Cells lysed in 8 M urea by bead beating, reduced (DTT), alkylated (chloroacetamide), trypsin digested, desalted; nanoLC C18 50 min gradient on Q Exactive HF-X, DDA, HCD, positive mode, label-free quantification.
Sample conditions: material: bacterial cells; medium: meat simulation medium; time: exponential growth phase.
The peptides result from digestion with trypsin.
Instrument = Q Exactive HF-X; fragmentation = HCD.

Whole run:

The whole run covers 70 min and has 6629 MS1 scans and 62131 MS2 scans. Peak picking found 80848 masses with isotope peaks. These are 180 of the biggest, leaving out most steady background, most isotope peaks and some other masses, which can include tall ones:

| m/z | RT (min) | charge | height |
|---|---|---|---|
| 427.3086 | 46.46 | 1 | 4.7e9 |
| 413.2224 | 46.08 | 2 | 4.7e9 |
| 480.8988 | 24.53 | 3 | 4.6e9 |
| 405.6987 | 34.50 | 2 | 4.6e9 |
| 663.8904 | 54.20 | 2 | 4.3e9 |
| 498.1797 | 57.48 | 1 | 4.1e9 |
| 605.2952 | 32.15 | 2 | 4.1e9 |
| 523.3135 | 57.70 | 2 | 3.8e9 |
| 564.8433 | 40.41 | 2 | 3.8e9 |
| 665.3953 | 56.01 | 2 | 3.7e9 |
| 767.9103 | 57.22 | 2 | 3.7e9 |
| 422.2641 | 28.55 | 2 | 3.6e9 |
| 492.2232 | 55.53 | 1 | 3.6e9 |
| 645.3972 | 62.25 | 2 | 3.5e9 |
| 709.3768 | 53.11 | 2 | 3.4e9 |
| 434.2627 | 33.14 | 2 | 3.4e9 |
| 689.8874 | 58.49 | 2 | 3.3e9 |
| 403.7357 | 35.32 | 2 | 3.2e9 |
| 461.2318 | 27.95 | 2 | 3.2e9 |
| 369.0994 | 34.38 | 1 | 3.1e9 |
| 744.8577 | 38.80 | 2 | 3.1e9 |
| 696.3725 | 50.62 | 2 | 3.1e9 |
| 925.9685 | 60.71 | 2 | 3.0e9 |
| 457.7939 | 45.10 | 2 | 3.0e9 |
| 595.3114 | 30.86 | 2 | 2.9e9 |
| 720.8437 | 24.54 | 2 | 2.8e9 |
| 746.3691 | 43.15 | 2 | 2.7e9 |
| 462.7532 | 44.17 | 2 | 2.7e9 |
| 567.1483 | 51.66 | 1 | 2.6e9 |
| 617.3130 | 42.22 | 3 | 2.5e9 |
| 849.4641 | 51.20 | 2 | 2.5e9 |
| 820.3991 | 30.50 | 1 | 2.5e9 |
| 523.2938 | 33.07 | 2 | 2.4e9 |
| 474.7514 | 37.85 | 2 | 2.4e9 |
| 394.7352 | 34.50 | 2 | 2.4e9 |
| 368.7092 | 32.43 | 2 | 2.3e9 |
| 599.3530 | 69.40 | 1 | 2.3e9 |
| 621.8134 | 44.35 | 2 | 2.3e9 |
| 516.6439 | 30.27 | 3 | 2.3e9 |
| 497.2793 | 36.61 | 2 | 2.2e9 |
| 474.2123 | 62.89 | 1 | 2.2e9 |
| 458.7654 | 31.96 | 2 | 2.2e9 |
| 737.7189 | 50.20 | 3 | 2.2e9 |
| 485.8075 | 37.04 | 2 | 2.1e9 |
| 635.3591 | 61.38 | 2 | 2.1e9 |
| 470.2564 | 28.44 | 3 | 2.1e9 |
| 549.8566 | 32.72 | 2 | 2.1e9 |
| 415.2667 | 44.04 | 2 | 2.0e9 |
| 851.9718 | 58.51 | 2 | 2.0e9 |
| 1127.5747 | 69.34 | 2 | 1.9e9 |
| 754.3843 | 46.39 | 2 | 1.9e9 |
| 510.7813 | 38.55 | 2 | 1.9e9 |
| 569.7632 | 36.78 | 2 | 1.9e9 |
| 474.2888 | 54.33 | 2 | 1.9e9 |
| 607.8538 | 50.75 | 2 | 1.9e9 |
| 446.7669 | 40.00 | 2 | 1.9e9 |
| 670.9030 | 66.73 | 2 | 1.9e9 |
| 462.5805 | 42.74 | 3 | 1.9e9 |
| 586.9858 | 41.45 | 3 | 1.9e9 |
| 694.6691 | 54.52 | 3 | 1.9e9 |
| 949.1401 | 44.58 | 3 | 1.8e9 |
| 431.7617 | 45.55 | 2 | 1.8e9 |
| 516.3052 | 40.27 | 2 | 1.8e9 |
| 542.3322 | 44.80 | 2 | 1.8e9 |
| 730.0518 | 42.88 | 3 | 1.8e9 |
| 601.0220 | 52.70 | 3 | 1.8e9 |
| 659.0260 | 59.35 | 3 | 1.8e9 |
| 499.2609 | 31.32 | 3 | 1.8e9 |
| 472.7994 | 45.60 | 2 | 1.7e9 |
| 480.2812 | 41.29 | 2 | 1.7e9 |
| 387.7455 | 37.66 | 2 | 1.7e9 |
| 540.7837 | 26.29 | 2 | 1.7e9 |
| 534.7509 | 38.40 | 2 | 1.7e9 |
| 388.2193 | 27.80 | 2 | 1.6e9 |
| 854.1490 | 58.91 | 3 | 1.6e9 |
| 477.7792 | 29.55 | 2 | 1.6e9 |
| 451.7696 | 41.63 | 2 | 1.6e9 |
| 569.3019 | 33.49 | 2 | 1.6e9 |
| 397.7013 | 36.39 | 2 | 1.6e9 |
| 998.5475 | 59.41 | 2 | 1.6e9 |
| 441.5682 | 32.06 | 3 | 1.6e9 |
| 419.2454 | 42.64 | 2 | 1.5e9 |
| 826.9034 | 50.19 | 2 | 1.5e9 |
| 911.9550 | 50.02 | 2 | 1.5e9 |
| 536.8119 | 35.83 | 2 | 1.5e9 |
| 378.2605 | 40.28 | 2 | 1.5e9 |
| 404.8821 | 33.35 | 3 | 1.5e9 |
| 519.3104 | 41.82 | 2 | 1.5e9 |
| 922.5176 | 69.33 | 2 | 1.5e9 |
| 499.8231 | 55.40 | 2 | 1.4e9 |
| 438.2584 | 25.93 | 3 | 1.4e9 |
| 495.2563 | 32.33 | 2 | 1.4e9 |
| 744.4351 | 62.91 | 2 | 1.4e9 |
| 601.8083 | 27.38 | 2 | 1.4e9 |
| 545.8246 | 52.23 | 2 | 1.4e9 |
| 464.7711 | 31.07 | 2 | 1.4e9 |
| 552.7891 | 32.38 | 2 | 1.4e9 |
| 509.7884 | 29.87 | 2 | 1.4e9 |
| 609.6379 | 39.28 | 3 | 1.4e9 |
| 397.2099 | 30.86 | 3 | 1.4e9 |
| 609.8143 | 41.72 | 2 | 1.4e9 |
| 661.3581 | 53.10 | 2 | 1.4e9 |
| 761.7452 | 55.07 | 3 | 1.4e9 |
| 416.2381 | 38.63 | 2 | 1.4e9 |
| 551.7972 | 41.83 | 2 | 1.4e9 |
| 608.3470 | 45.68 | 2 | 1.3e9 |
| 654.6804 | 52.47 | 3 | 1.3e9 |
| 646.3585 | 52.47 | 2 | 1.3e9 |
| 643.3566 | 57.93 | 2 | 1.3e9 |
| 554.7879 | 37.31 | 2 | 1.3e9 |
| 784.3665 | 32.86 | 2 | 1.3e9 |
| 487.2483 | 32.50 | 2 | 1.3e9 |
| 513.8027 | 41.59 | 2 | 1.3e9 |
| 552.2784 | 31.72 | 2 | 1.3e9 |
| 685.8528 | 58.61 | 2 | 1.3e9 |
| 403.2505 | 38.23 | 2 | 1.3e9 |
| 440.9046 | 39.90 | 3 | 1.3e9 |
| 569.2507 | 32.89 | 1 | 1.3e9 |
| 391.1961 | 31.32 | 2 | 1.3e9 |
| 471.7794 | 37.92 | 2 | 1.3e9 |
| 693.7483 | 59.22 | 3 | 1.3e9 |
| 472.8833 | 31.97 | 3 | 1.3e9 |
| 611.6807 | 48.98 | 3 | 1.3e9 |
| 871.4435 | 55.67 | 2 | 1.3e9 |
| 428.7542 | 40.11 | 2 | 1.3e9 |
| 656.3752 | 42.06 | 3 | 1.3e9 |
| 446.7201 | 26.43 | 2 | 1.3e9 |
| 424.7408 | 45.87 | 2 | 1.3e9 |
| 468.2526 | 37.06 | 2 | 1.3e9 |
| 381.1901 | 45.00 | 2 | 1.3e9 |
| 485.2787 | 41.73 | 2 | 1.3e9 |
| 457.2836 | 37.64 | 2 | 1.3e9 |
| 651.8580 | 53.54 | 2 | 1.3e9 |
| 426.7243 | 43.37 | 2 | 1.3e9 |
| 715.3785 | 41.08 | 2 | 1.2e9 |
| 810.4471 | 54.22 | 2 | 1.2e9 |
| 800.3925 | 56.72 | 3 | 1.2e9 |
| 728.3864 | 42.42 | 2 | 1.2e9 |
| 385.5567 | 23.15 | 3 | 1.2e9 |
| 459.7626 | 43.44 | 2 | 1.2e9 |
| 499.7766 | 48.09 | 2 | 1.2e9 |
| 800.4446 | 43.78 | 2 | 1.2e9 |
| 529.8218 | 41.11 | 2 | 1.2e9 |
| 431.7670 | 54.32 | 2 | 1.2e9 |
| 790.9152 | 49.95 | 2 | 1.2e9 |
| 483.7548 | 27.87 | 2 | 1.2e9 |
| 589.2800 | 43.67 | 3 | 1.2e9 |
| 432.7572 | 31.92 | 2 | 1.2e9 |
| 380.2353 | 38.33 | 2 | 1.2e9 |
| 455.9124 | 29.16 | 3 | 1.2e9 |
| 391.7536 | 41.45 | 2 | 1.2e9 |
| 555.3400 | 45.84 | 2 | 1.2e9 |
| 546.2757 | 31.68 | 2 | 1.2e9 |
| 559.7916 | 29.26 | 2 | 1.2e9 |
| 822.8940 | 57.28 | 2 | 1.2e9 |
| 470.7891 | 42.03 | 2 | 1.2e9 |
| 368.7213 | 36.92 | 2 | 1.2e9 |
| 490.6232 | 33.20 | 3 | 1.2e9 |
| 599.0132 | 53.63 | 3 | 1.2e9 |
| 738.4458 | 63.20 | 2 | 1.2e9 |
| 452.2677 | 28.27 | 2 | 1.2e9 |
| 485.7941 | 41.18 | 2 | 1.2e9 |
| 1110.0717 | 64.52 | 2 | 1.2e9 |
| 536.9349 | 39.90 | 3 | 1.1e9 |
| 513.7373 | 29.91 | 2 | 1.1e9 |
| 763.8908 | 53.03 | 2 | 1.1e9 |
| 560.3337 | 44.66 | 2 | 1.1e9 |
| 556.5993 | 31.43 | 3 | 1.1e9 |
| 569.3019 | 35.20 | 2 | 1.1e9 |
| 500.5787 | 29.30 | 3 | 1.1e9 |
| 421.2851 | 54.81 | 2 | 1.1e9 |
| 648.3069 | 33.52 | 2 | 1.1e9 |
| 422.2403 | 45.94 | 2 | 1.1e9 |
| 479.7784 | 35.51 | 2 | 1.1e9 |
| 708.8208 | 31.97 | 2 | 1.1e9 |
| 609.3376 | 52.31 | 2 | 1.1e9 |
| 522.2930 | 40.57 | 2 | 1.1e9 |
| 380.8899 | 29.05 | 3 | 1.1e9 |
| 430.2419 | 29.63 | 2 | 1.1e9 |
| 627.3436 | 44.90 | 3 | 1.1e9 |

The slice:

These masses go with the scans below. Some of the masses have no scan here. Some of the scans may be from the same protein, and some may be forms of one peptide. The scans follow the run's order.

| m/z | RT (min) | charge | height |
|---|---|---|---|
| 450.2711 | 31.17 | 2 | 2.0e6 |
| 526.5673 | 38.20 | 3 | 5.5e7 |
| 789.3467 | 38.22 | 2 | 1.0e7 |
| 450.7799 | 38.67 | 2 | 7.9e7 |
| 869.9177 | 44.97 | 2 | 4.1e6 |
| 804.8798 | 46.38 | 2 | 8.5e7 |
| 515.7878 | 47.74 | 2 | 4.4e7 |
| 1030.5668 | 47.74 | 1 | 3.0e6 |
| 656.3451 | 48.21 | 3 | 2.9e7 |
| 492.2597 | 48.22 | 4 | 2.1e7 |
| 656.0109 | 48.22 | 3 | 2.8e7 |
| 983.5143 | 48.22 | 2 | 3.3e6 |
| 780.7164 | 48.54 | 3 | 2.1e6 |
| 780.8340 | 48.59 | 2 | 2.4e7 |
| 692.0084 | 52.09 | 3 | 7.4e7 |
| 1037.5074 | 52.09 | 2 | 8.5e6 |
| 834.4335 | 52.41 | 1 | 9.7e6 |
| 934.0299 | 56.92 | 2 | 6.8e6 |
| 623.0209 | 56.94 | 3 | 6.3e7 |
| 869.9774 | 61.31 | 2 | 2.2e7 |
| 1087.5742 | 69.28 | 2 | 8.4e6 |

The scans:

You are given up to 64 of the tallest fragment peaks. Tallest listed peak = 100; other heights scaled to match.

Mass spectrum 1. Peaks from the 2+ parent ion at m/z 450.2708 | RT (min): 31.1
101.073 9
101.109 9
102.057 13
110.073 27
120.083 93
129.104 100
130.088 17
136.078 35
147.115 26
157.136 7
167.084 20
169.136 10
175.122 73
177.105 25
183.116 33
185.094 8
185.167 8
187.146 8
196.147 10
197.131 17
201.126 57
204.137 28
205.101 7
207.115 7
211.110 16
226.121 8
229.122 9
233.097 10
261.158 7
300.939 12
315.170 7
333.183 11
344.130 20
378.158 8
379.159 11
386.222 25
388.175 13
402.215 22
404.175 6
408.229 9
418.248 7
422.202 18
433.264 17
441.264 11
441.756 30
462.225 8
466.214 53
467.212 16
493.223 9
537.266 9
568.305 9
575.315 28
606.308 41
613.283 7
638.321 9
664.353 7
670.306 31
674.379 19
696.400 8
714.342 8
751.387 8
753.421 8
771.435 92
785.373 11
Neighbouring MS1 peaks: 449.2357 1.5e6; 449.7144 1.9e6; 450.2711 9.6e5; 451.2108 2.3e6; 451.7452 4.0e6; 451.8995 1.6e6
Likeliest peptide: KPVLEEGK
Probability: 99%
Protein: Ribosome-binding ATPase YchF (ychF, A0AAW9KBN5)
Peak assignments: 101.11 [a1], 102.06 [E immonium], 129.10 [y1-H2O], 130.09 [y1-NH3], 147.12 [y1], 204.14 [y2], 315.17 [y3-H2O], 333.18 [y3], 386.22 [y7++], 441.26 [precursor-H2O++], 441.76 [precursor-NH3++], 462.23 [y4], 568.31 [internal PVLEE], 575.32 [y5], 674.38 [y6], 696.40 [b6], 753.42 [b7], 771.44 [y7]

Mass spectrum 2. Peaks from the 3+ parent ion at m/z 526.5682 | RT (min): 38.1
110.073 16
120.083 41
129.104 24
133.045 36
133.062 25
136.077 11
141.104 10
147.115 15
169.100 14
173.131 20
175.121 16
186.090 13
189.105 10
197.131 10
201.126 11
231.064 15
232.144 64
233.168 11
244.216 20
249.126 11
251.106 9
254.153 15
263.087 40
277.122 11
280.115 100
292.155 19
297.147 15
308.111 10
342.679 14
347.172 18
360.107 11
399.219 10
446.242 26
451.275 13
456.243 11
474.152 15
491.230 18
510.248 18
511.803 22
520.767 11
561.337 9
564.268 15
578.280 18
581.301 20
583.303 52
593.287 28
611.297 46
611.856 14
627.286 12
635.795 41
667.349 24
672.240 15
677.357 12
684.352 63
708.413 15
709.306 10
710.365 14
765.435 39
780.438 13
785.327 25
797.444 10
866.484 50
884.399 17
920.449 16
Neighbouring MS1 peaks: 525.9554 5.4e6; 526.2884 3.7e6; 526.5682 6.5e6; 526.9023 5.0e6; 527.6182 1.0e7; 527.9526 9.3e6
Likeliest peptide: C[Carbamidomethyl]FDDENITHVDGR
Probability: 99%
Protein: Ribosome-binding ATPase YchF (ychF, A0AAW9KBN5)
Peak assignments: 110.07 [H immonium], 120.08 [F immonium], 133.05 [a1], 175.12 [y1], 231.06 [internal DD], 232.14 [y2], 280.12 [a2], 292.16 [y5++], 308.11 [b2], 342.68 [y6++], 347.17 [y3], 360.11 [internal DDE], 399.22 [y7++], 446.24 [y4], 451.28 [internal ITHV], 456.24 [y8++], 474.15 [internal DDEN], 520.77 [y9++], 578.28 [y10++], 583.30 [y5], 627.29 [y11-NH3++], 635.80 [y11++], 684.35 [y6], 797.44 [y7]

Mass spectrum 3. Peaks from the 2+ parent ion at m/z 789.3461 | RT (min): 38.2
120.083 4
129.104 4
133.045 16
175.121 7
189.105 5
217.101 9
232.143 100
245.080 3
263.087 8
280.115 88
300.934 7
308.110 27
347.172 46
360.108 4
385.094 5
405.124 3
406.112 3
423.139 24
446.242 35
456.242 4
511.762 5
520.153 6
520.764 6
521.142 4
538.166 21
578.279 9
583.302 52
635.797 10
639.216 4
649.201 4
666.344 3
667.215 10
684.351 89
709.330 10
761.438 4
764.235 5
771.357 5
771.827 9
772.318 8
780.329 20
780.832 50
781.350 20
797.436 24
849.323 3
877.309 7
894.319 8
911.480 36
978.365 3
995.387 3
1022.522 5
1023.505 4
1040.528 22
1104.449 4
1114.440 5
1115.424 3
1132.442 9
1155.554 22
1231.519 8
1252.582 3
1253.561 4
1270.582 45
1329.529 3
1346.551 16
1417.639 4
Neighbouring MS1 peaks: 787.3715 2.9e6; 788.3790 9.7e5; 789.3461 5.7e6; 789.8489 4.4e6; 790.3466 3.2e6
The same neutral mass as scan 2, at another charge and at about the same time. The peaks in common include scan 2's y4, y5, y6, y7, y8++, y9++, y10++ and y11++.
Likeliest peptide: C[Carbamidomethyl]FDDENITHVDGR
Probability: 99%
Protein: Ribosome-binding ATPase YchF (ychF, A0AAW9KBN5)
Peak assignments: 120.08 [F immonium], 133.05 [a1], 175.12 [y1], 232.14 [y2], 245.08 [internal DE], 280.12 [a2], 308.11 [b2], 347.17 [y3], 360.11 [internal DDE], 405.12 [b3-H2O], 423.14 [b3], 446.24 [y4], 456.24 [y8++], 511.76 [y9-H2O++], 520.15 [b4-H2O], 520.76 [y9++], 538.17 [b4], 578.28 [y10++], 583.30 [y5], 635.80 [y11++], 639.22 [a5], 649.20 [b5-H2O], 666.34 [y6-H2O], 667.22 [b5], 684.35 [y6], 709.33 [y12++], 764.24 [b6-NH3], 780.83 [precursor-NH3++], 797.44 [y7], 877.31 [b7-NH3], 911.48 [y8], 978.37 [b8-NH3], 995.39 [b8], 1022.52 [y9-H2O], 1023.51 [y9-NH3], 1040.53 [y9], 1104.45 [a9], 1114.44 [b9-H2O], 1115.42 [b9-NH3], 1132.44 [b9], 1155.55 [y10], 1231.52 [b10], 1252.58 [y11-H2O], 1253.56 [y11-NH3], 1270.58 [y11], 1329.53 [b11-NH3], 1346.55 [b11]

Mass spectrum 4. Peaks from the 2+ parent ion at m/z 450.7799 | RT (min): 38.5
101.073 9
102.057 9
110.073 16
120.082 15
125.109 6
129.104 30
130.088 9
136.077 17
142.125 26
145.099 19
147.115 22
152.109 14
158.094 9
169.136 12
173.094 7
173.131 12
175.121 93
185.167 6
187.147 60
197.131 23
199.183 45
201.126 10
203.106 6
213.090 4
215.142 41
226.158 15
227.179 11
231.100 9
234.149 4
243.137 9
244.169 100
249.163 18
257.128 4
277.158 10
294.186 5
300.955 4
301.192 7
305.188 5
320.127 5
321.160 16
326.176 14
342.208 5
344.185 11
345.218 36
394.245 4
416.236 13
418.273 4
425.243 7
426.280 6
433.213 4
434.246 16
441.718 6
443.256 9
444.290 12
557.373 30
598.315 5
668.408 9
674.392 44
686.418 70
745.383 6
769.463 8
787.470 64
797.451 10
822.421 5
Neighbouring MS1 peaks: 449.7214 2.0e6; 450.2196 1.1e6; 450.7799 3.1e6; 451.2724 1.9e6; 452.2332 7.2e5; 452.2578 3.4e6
Likeliest peptide: LTELVTPK
Probability: 99%
Protein: Ribosome-binding ATPase YchF (ychF, A0AAW9KBN5)
Peak assignments: 102.06 [E immonium], 129.10 [y1-H2O], 130.09 [y1-NH3], 147.12 [y1], 173.13 [internal VT-CO], 187.15 [a2], 197.13 [b2-H2O], 201.13 [internal VT], 203.11 [internal TE-CO], 213.09 [internal TE-H2O], 215.14 [b2], 226.16 [y2-H2O], 231.10 [internal TE], 243.14 [internal EL], 244.17 [y2], 326.18 [b3-H2O], 342.21 [internal ELV], 344.19 [b3], 345.22 [y3], 426.28 [y4-H2O], 443.26 [internal TELV], 444.29 [y4], 557.37 [y5], 668.41 [y6-H2O], 686.42 [y6], 769.46 [y7-H2O], 787.47 [y7]

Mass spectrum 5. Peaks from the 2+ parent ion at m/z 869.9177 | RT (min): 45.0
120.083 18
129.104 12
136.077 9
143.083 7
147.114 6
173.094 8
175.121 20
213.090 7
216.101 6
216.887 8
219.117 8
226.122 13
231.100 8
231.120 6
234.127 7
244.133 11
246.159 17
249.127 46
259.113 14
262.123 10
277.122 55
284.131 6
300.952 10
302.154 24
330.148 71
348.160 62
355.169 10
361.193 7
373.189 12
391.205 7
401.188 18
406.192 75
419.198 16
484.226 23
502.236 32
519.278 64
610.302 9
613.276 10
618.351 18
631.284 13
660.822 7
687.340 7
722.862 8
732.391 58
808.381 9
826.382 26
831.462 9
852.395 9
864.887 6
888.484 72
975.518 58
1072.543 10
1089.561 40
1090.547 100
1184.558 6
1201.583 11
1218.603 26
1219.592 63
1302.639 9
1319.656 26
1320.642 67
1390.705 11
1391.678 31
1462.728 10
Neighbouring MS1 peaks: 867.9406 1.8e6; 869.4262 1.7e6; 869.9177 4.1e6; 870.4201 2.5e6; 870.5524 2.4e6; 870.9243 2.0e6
Likeliest peptide: EFAATEN[Deamidated]SGVNVIC[Carbamidomethyl]AR
Probability: 98%
Protein: Ribosome-binding ATPase YchF (ychF, A0AAW9KBN5)
Peak assignments: 120.08 [F immonium], 143.08 [internal AA], 173.09 [internal AT], 175.12 [y1], 213.09 [internal TE-H2O], 219.12 [internal FA], 226.12 [internal AAT-H2O], 231.10 [internal TE], 244.13 [internal AAT], 246.16 [y2], 249.13 [a2], 259.11 [b2-H2O], 277.12 [b2], 330.15 [b3-H2O], 348.16 [b3], 391.21 [a4], 401.19 [b4-H2O], 406.19 [y3], 419.20 [b4], 502.24 [b5-H2O], 519.28 [y4], 610.30 [y11++], 618.35 [y5], 631.28 [b6-H2O], 660.82 [y12++], 687.34 [y13-H2O++], 722.86 [y14-H2O++], 732.39 [y6], 831.46 [y7], 888.48 [y8], 975.52 [y9], 1072.54 [y10-H2O], 1090.55 [y10], 1201.58 [y11-H2O], 1219.59 [y11], 1302.64 [y12-H2O], 1320.64 [y12], 1391.68 [y13], 1462.73 [y14]

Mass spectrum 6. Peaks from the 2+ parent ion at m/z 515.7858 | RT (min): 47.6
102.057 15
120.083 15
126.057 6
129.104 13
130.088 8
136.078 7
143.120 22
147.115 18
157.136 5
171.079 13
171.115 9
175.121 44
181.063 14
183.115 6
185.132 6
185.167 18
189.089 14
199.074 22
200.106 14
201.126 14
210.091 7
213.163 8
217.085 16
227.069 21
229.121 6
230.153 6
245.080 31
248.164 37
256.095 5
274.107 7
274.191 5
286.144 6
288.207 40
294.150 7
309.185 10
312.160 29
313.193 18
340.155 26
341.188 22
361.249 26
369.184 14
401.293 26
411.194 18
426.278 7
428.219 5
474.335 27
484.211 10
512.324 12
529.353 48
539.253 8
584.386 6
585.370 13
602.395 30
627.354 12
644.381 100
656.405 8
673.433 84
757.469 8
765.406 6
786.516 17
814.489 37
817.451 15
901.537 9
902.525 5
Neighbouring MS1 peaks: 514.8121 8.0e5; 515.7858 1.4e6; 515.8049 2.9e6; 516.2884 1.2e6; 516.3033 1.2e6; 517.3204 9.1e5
Likeliest peptide: ESGLDQLIR
Probability: 99%
Protein: Ribosome-binding ATPase YchF (ychF, A0AAW9KBN5)
Peak assignments: 102.06 [a1], 175.12 [y1], 189.09 [a2], 199.07 [b2-H2O], 217.09 [b2], 256.10 [b3-H2O], 274.11 [b3], 286.14 [internal GLD], 288.21 [y2], 369.18 [b4-H2O], 401.29 [y3], 484.21 [b5-H2O], 512.32 [y4-NH3], 529.35 [y4], 627.35 [y5-NH3], 644.38 [y5], 757.47 [y6], 814.49 [y7]
Probably mixed in: EDIAQIITK (2+, m/z 515.80): 147.12 [y1], 245.08 [b2], 248.16 [y2], 361.25 [y3], 474.34 [y4], 602.40 [y5], 673.43 [y6], 786.52 [y7]

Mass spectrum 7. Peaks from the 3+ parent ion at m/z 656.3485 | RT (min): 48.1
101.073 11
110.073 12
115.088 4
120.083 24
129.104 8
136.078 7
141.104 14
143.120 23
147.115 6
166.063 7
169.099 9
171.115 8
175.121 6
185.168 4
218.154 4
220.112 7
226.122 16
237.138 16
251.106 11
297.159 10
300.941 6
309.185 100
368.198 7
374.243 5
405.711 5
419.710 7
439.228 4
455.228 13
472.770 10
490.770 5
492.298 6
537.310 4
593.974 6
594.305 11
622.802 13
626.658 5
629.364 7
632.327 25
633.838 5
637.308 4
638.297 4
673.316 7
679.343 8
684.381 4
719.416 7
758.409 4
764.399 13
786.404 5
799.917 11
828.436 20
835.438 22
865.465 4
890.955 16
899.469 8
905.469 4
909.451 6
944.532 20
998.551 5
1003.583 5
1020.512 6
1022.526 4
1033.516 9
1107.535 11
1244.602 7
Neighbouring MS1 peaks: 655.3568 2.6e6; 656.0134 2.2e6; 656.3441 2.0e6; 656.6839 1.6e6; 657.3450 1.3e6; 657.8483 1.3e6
Likeliest peptide: APQAAGIIHSDFEHGFIR via the M+1 peak
Probability: 99%
Protein: Ribosome-binding ATPase YchF (ychF, A0AAW9KBN5)
Peak assignments: 101.07 [Q immonium], 110.07 [H immonium], 120.08 [F immonium], 141.10 [a2], 169.10 [b2], 175.12 [y1], 297.16 [b3], 368.20 [b4], 492.30 [y4], 622.80 [y10++], 629.36 [y5], 679.34 [y11++], 758.41 [y6], 764.40 [y13++], 799.92 [y14++], 835.44 [y15++], 890.96 [y16-NH3++], 899.47 [y16++], 905.47 [y7], 1020.51 [y8], 1107.54 [y9], 1244.60 [y10]

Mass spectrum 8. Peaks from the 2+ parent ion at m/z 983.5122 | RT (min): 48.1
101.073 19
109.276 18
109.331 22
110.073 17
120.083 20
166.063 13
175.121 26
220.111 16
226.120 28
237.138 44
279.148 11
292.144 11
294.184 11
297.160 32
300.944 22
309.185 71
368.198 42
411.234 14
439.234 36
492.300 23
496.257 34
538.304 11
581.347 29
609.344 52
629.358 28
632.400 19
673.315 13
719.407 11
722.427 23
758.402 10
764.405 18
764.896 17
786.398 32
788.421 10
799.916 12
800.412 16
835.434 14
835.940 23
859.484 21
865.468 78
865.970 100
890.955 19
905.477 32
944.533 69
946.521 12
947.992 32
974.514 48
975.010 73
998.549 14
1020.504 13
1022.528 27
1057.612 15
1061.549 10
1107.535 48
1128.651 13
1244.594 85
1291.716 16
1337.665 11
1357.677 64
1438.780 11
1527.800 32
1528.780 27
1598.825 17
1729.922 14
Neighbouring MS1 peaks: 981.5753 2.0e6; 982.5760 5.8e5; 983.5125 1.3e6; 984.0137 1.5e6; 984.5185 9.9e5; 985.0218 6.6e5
Likeliest peptide: APQAAGIIHSDFEHGFIR
Probability: 99%
Protein: Ribosome-binding ATPase YchF (ychF, A0AAW9KBN5)
Peak assignments: 101.07 [Q immonium], 110.07 [H immonium], 120.08 [F immonium], 175.12 [y1], 226.12 [internal PQ], 279.15 [b3-H2O], 297.16 [b3], 368.20 [b4], 439.23 [b5], 492.30 [y4], 496.26 [b6], 538.30 [internal PQAAGI], 581.35 [a7], 609.34 [b7], 629.36 [y5], 722.43 [b8], 758.40 [y6], 799.92 [y14++], 800.41 [y14++ iso1], 835.43 [y15++], 835.94 [y15++ iso1], 859.48 [b9], 890.96 [y16-NH3++], 905.48 [y7], 946.52 [b10], 947.99 [y17++], 974.51 [precursor-H2O++], 975.01 [precursor-H2O++ iso1], 1020.50 [y8], 1061.55 [b11], 1107.54 [y9], 1244.59 [y10], 1337.67 [b13], 1357.68 [y11], 1527.80 [y13], 1598.83 [y14]

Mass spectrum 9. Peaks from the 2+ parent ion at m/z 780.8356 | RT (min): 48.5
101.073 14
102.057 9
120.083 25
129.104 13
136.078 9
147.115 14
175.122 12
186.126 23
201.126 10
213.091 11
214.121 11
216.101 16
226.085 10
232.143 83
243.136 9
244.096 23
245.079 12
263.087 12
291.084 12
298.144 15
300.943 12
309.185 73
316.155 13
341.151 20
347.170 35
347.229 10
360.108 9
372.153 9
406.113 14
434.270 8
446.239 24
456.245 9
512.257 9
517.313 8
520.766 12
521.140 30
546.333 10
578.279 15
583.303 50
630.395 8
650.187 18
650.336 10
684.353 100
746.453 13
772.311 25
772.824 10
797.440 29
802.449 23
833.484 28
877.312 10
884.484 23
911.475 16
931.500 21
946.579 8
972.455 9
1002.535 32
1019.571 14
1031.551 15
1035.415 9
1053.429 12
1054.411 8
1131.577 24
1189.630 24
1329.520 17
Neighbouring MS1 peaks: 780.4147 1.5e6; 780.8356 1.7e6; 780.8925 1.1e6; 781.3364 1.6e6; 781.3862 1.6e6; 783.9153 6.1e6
Against scan 3, this peptide measures about 17.02 Da lighter. The peaks in common include that scan's y4, y5, y6, y7, y8, y8++, y9++ and y10++. Shifted by that mass: scan 3's b2 to 291.08, b3 to 406.11, b4 to 521.14, b5 to 650.19, b11 to 1329.52.
Likeliest peptide: C[Pyro-carbamidomethyl]FDDENITHVDGR
Probability: 75%
Protein: Ribosome-binding ATPase YchF (ychF, A0AAW9KBN5), if the peptide is right
Peak assignments: 102.06 [E immonium], 120.08 [F immonium], 175.12 [y1], 216.10 [internal EN-CO], 226.09 [internal EN-H2O], 232.14 [y2], 244.10 [internal EN], 245.08 [internal DE], 263.09 [a2], 291.08 [b2], 347.17 [y3], 360.11 [internal DDE], 406.11 [b3], 446.24 [y4], 456.25 [y8++], 512.26 [y9-NH3++], 520.77 [y9++], 521.14 [b4], 578.28 [y10++], 583.30 [y5], 650.19 [b5], 684.35 [y6], 772.31 [precursor-NH3++], 797.44 [y7], 877.31 [b7], 911.48 [y8], 1329.52 [b11]

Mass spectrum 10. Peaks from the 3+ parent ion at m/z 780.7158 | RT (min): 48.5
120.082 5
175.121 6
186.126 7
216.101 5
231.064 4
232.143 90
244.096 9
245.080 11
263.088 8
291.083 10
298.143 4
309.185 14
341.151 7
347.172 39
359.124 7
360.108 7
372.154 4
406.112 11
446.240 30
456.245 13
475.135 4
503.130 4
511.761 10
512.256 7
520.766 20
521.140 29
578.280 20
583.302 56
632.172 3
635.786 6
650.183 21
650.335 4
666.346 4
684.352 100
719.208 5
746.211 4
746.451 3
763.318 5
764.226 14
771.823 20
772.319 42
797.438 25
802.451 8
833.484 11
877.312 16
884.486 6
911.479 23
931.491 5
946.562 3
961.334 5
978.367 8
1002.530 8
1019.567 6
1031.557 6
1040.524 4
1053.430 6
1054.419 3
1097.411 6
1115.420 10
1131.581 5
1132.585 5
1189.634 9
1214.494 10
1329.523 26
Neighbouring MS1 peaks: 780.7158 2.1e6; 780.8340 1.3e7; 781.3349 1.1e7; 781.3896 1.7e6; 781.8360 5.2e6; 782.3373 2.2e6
Likeliest peptide: AIC[Carbamidomethyl]HVVRSFDDENITHVDGR
Probability: 99%
Protein: a variant or close relative of Ribosome-binding ATPase YchF (ychF, A0AAW9KBN5)
Peak assignments: 120.08 [F immonium], 175.12 [y1], 216.10 [internal EN-CO], 231.06 [internal DD], 232.14 [y2], 244.10 [internal EN], 245.08 [internal DE], 347.17 [y3], 359.12 [internal DEN], 360.11 [internal DDE], 446.24 [y4], 456.25 [y8++], 511.76 [y9-H2O++], 512.26 [y9-NH3++], 520.77 [y9++], 578.28 [y10++], 583.30 [y5], 666.35 [y6-H2O], 684.35 [y6], 797.44 [y7], 911.48 [y8], 1040.52 [y9]

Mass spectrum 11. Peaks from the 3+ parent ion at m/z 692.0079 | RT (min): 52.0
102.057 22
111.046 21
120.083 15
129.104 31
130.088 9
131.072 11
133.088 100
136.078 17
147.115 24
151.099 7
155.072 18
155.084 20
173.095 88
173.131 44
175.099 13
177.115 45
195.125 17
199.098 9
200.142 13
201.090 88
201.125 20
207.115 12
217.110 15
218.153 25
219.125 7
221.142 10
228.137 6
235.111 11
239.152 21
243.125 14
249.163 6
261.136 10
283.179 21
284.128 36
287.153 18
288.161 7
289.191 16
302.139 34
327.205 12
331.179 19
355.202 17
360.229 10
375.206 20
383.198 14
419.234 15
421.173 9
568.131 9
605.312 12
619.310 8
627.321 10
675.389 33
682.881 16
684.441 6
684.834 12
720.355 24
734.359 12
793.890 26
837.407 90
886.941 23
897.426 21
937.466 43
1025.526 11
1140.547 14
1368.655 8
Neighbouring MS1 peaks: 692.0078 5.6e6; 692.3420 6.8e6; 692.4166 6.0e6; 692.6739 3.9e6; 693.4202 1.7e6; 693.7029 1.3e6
Likeliest peptide: AETVSFADLDKYENMAAAK
Probability: 99%
Protein: Ribosome-binding ATPase YchF (ychF, A0AAW9KBN5)
Peak assignments: 102.06 [E immonium], 120.08 [F immonium], 129.10 [y1-H2O], 130.09 [y1-NH3], 136.08 [Y immonium], 147.12 [y1], 173.10 [a2], 200.14 [y2-H2O], 201.09 [b2], 201.13 [y2-NH3], 207.12 [internal SF-CO], 218.15 [y2], 235.11 [internal SF], 284.13 [b3-H2O], 288.16 [internal TVS], 289.19 [y3], 302.14 [b3], 360.23 [y4], 383.20 [b4-H2O], 605.31 [y6], 627.32 [y11++], 684.83 [y12++], 720.36 [y13++], 734.36 [y7], 793.89 [y14++], 837.41 [y15++], 886.94 [y16++], 897.43 [y8], 937.47 [y17++], 1025.53 [y9], 1140.55 [y10], 1368.66 [y12]

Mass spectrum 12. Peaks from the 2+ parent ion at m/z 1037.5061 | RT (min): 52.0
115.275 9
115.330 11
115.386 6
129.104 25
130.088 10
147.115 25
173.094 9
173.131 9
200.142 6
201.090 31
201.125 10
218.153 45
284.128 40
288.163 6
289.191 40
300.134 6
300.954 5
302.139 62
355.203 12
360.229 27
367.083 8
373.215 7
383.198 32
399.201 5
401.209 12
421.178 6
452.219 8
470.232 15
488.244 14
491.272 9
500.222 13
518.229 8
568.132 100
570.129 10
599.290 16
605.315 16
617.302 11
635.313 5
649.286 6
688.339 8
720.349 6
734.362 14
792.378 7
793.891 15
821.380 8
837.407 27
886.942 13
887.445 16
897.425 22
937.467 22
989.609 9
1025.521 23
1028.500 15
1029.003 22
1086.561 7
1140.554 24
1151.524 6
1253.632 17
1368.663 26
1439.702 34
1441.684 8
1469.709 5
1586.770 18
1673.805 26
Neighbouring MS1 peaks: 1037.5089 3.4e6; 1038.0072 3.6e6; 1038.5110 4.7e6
The same neutral mass as scan 11, in a different charge state and at about the same time. The peaks in common include scan 11's y9, y10, y12, y13++, y14++, y15++, y16++ and y17++.
Likeliest peptide: AETVSFADLDKYENMAAAK
Probability: 99%
Protein: Ribosome-binding ATPase YchF (ychF, A0AAW9KBN5)
Peak assignments: 129.10 [y1-H2O], 130.09 [y1-NH3], 147.12 [y1], 173.09 [a2], 200.14 [y2-H2O], 201.09 [b2], 201.13 [y2-NH3], 218.15 [y2], 284.13 [b3-H2O], 289.19 [y3], 302.14 [b3], 360.23 [y4], 373.22 [a4], 383.20 [b4-H2O], 401.21 [b4], 421.18 [internal SFAD], 470.23 [b5-H2O], 488.24 [b5], 491.27 [y5], 605.32 [y6], 617.30 [b6-H2O], 635.31 [b6], 688.34 [b7-H2O], 720.35 [y13++], 734.36 [y7], 792.38 [b14++], 793.89 [y14++], 821.38 [b8], 837.41 [y15++], 886.94 [y16++], 887.45 [y16++ iso1], 897.43 [y8], 937.47 [y17++], 1025.52 [y9], 1028.50 [precursor-H2O++], 1029.00 [precursor-NH3++], 1140.55 [y10], 1253.63 [y11], 1368.66 [y12], 1439.70 [y13], 1469.71 [b13], 1586.77 [y14], 1673.81 [y15]

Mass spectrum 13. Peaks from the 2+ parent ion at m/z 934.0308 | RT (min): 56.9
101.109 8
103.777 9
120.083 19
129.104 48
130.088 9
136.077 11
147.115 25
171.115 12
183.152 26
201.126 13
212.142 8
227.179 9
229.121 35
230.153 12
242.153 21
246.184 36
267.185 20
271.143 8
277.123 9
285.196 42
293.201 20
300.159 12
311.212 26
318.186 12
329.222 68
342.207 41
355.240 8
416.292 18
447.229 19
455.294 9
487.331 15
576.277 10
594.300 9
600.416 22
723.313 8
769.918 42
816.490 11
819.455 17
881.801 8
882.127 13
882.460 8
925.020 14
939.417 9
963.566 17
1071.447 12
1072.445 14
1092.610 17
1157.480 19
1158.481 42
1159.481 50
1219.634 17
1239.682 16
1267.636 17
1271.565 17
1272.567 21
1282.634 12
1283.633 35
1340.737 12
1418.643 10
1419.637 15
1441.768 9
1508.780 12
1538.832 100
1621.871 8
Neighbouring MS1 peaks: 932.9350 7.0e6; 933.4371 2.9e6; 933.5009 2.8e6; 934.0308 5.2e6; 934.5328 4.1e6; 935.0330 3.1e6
Likeliest peptide: KTVPTTFEFTDIAGIVK
Probability: 99%
Protein: Ribosome-binding ATPase YchF (ychF, A0AAW9KBN5)
Peak assignments: 101.11 [a1], 120.08 [F immonium], 129.10 [y1-H2O], 130.09 [y1-NH3], 147.12 [y1], 171.12 [internal GI], 201.13 [internal TV], 212.14 [b2-H2O], 229.12 [internal DI], 230.15 [b2], 242.15 [internal IAG], 246.18 [y2], 277.12 [internal FE], 300.16 [internal PTT], 311.21 [b3-H2O], 329.22 [b3], 355.24 [internal IAGI], 416.29 [y4], 487.33 [y5], 576.28 [internal PTTFE], 600.42 [y6], 769.92 [y14++], 816.49 [y8], 819.46 [y15++], 925.02 [precursor-H2O++], 963.57 [y9], 1092.61 [y10], 1239.68 [y11], 1267.64 [b11], 1340.74 [y12], 1441.77 [y13], 1508.78 [b14], 1538.83 [y14], 1621.87 [b15]
Probably mixed in: FGIEFISSNFNGEC[Carbamidomethyl]SR (2+, m/z 932.43): 318.19 [b3], 447.23 [b4], 594.30 [b5], 1157.48 [y10]

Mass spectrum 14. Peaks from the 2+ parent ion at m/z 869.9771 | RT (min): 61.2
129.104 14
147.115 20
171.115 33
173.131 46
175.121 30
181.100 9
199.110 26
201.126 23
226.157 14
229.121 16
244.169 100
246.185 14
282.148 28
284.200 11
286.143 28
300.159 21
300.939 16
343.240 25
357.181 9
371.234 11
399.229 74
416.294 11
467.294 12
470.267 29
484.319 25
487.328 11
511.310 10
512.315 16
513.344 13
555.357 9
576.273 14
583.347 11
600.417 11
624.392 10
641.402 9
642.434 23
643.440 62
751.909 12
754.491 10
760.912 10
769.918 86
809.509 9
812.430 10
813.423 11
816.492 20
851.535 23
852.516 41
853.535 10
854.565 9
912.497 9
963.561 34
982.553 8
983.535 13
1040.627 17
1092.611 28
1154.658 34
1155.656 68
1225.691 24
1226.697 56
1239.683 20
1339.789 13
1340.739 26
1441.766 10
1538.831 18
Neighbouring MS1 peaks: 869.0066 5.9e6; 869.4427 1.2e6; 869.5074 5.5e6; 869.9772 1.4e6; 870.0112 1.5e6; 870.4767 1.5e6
Relative to scan 13, this peptide measures about 128.11 Da lighter. Recurring here: scan 13's y8, y9, y10, y11, y12, y13, y14 and y14++.
Likeliest peptide: TVPTTFEFTDIAGIVK
Probability: 99%
Protein: Ribosome-binding ATPase YchF (ychF, A0AAW9KBN5)
Peak assignments: 129.10 [y1-H2O], 147.12 [y1], 173.13 [a2], 201.13 [b2], 246.19 [y2], 282.15 [internal PTT-H2O], 300.16 [internal PTT], 357.18 [internal DIAG], 371.23 [a4], 399.23 [b4], 416.29 [y4], 487.33 [y5], 576.27 [internal PTTFE], 600.42 [y6], 760.91 [y14-H2O++], 769.92 [y14++], 816.49 [y8], 963.56 [y9], 1092.61 [y10], 1239.68 [y11], 1340.74 [y12], 1441.77 [y13], 1538.83 [y14]
Probably mixed in: LGLDLANGEVLQAVVPK (2+, m/z 868.52): 171.12 [b2], 244.17 [y2], 284.20 [b3], 343.24 [y3], 512.32 [b5], 513.34 [y5], 641.40 [y6], 754.49 [y7]

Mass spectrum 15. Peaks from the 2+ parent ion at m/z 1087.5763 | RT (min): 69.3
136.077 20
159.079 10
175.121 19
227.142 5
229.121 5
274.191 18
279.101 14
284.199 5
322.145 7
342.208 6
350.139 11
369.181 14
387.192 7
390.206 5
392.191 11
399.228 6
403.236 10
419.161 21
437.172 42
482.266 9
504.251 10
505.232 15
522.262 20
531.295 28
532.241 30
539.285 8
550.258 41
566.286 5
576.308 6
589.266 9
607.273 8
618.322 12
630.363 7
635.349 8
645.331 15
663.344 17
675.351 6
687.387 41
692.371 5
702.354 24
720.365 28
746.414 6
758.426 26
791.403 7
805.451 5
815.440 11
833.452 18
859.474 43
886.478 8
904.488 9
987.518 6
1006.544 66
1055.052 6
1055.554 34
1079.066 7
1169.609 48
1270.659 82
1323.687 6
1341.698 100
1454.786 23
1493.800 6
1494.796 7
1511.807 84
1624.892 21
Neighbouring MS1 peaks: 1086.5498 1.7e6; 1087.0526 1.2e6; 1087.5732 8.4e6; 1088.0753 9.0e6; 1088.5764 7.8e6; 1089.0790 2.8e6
Likeliest peptide: SAYDLLGLATYFTAGVQEVR
Probability: 99%
Protein: Ribosome-binding ATPase YchF (ychF, A0AAW9KBN5)
Peak assignments: 136.08 [Y immonium], 159.08 [b2], 175.12 [y1], 229.12 [internal DL], 274.19 [y2], 279.10 [internal YD], 284.20 [internal LLG], 322.15 [b3], 342.21 [internal DLL], 350.14 [internal AYD], 399.23 [internal DLLG], 403.24 [y3], 419.16 [b4-H2O], 437.17 [b4], 522.26 [a5], 531.30 [y4], 550.26 [b5], 576.31 [y10-H2O++], 630.36 [y5], 635.35 [a6], 645.33 [b6-H2O], 663.34 [b6], 687.39 [y6], 692.37 [a7], 702.35 [b7-H2O], 720.37 [b7], 758.43 [y7], 805.45 [a8], 815.44 [b8-H2O], 833.45 [b8], 859.47 [y8], 886.48 [b9-H2O], 904.49 [b9], 987.52 [b10-H2O], 1006.54 [y9], 1079.07 [precursor-NH3++], 1169.61 [y10], 1270.66 [y11], 1323.69 [y12-H2O], 1341.70 [y12], 1454.79 [y13], 1493.80 [y14-H2O], 1494.80 [y14-H2O iso1], 1511.81 [y14], 1624.89 [y15]

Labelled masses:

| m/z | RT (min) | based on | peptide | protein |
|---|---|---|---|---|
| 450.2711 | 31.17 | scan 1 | KPVLEEGK | ychF |
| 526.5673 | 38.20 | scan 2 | C[Carbamidomethyl]FDDENITHVDGR | ychF |
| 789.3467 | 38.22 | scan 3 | C[Carbamidomethyl]FDDENITHVDGR | ychF |
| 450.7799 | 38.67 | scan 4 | LTELVTPK | ychF |
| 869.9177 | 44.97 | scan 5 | EFAATEN[Deamidated]SGVNVIC[Carbamidomethyl]AR | ychF |
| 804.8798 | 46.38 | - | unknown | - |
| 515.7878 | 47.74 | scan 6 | ESGLDQLIR | ychF |
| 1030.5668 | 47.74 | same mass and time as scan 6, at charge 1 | ESGLDQLIR | ychF |
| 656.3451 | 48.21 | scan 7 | APQAAGIIHSDFEHGFIR via the M+1 peak | ychF |
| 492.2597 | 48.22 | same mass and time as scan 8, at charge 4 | APQAAGIIHSDFEHGFIR | ychF |
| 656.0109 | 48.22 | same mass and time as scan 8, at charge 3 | APQAAGIIHSDFEHGFIR | ychF |
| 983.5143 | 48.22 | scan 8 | APQAAGIIHSDFEHGFIR | ychF |
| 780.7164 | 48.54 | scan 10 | AIC[Carbamidomethyl]HVVRSFDDENITHVDGR | a variant or close relative of ychF |
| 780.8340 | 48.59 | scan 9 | C[Pyro-carbamidomethyl]FDDENITHVDGR (uncertain) | ychF, if the peptide is right |
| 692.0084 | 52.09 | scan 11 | AETVSFADLDKYENMAAAK | ychF |
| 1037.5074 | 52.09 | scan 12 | AETVSFADLDKYENMAAAK | ychF |
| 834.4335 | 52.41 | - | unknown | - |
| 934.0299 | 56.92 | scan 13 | KTVPTTFEFTDIAGIVK | ychF |
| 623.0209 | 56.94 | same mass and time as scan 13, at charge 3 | KTVPTTFEFTDIAGIVK | ychF |
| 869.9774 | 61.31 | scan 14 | TVPTTFEFTDIAGIVK | ychF |
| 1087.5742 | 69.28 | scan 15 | SAYDLLGLATYFTAGVQEVR | ychF |

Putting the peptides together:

- Scans 1, 2, 3, 4, 5, 6, 7, 8, 10, 11, 12, 13, 14 and 15: 11 peptides of Ribosome-binding ATPase YchF (ychF, A0AAW9KBN5) or of its close relatives. Scan 9 may belong here too.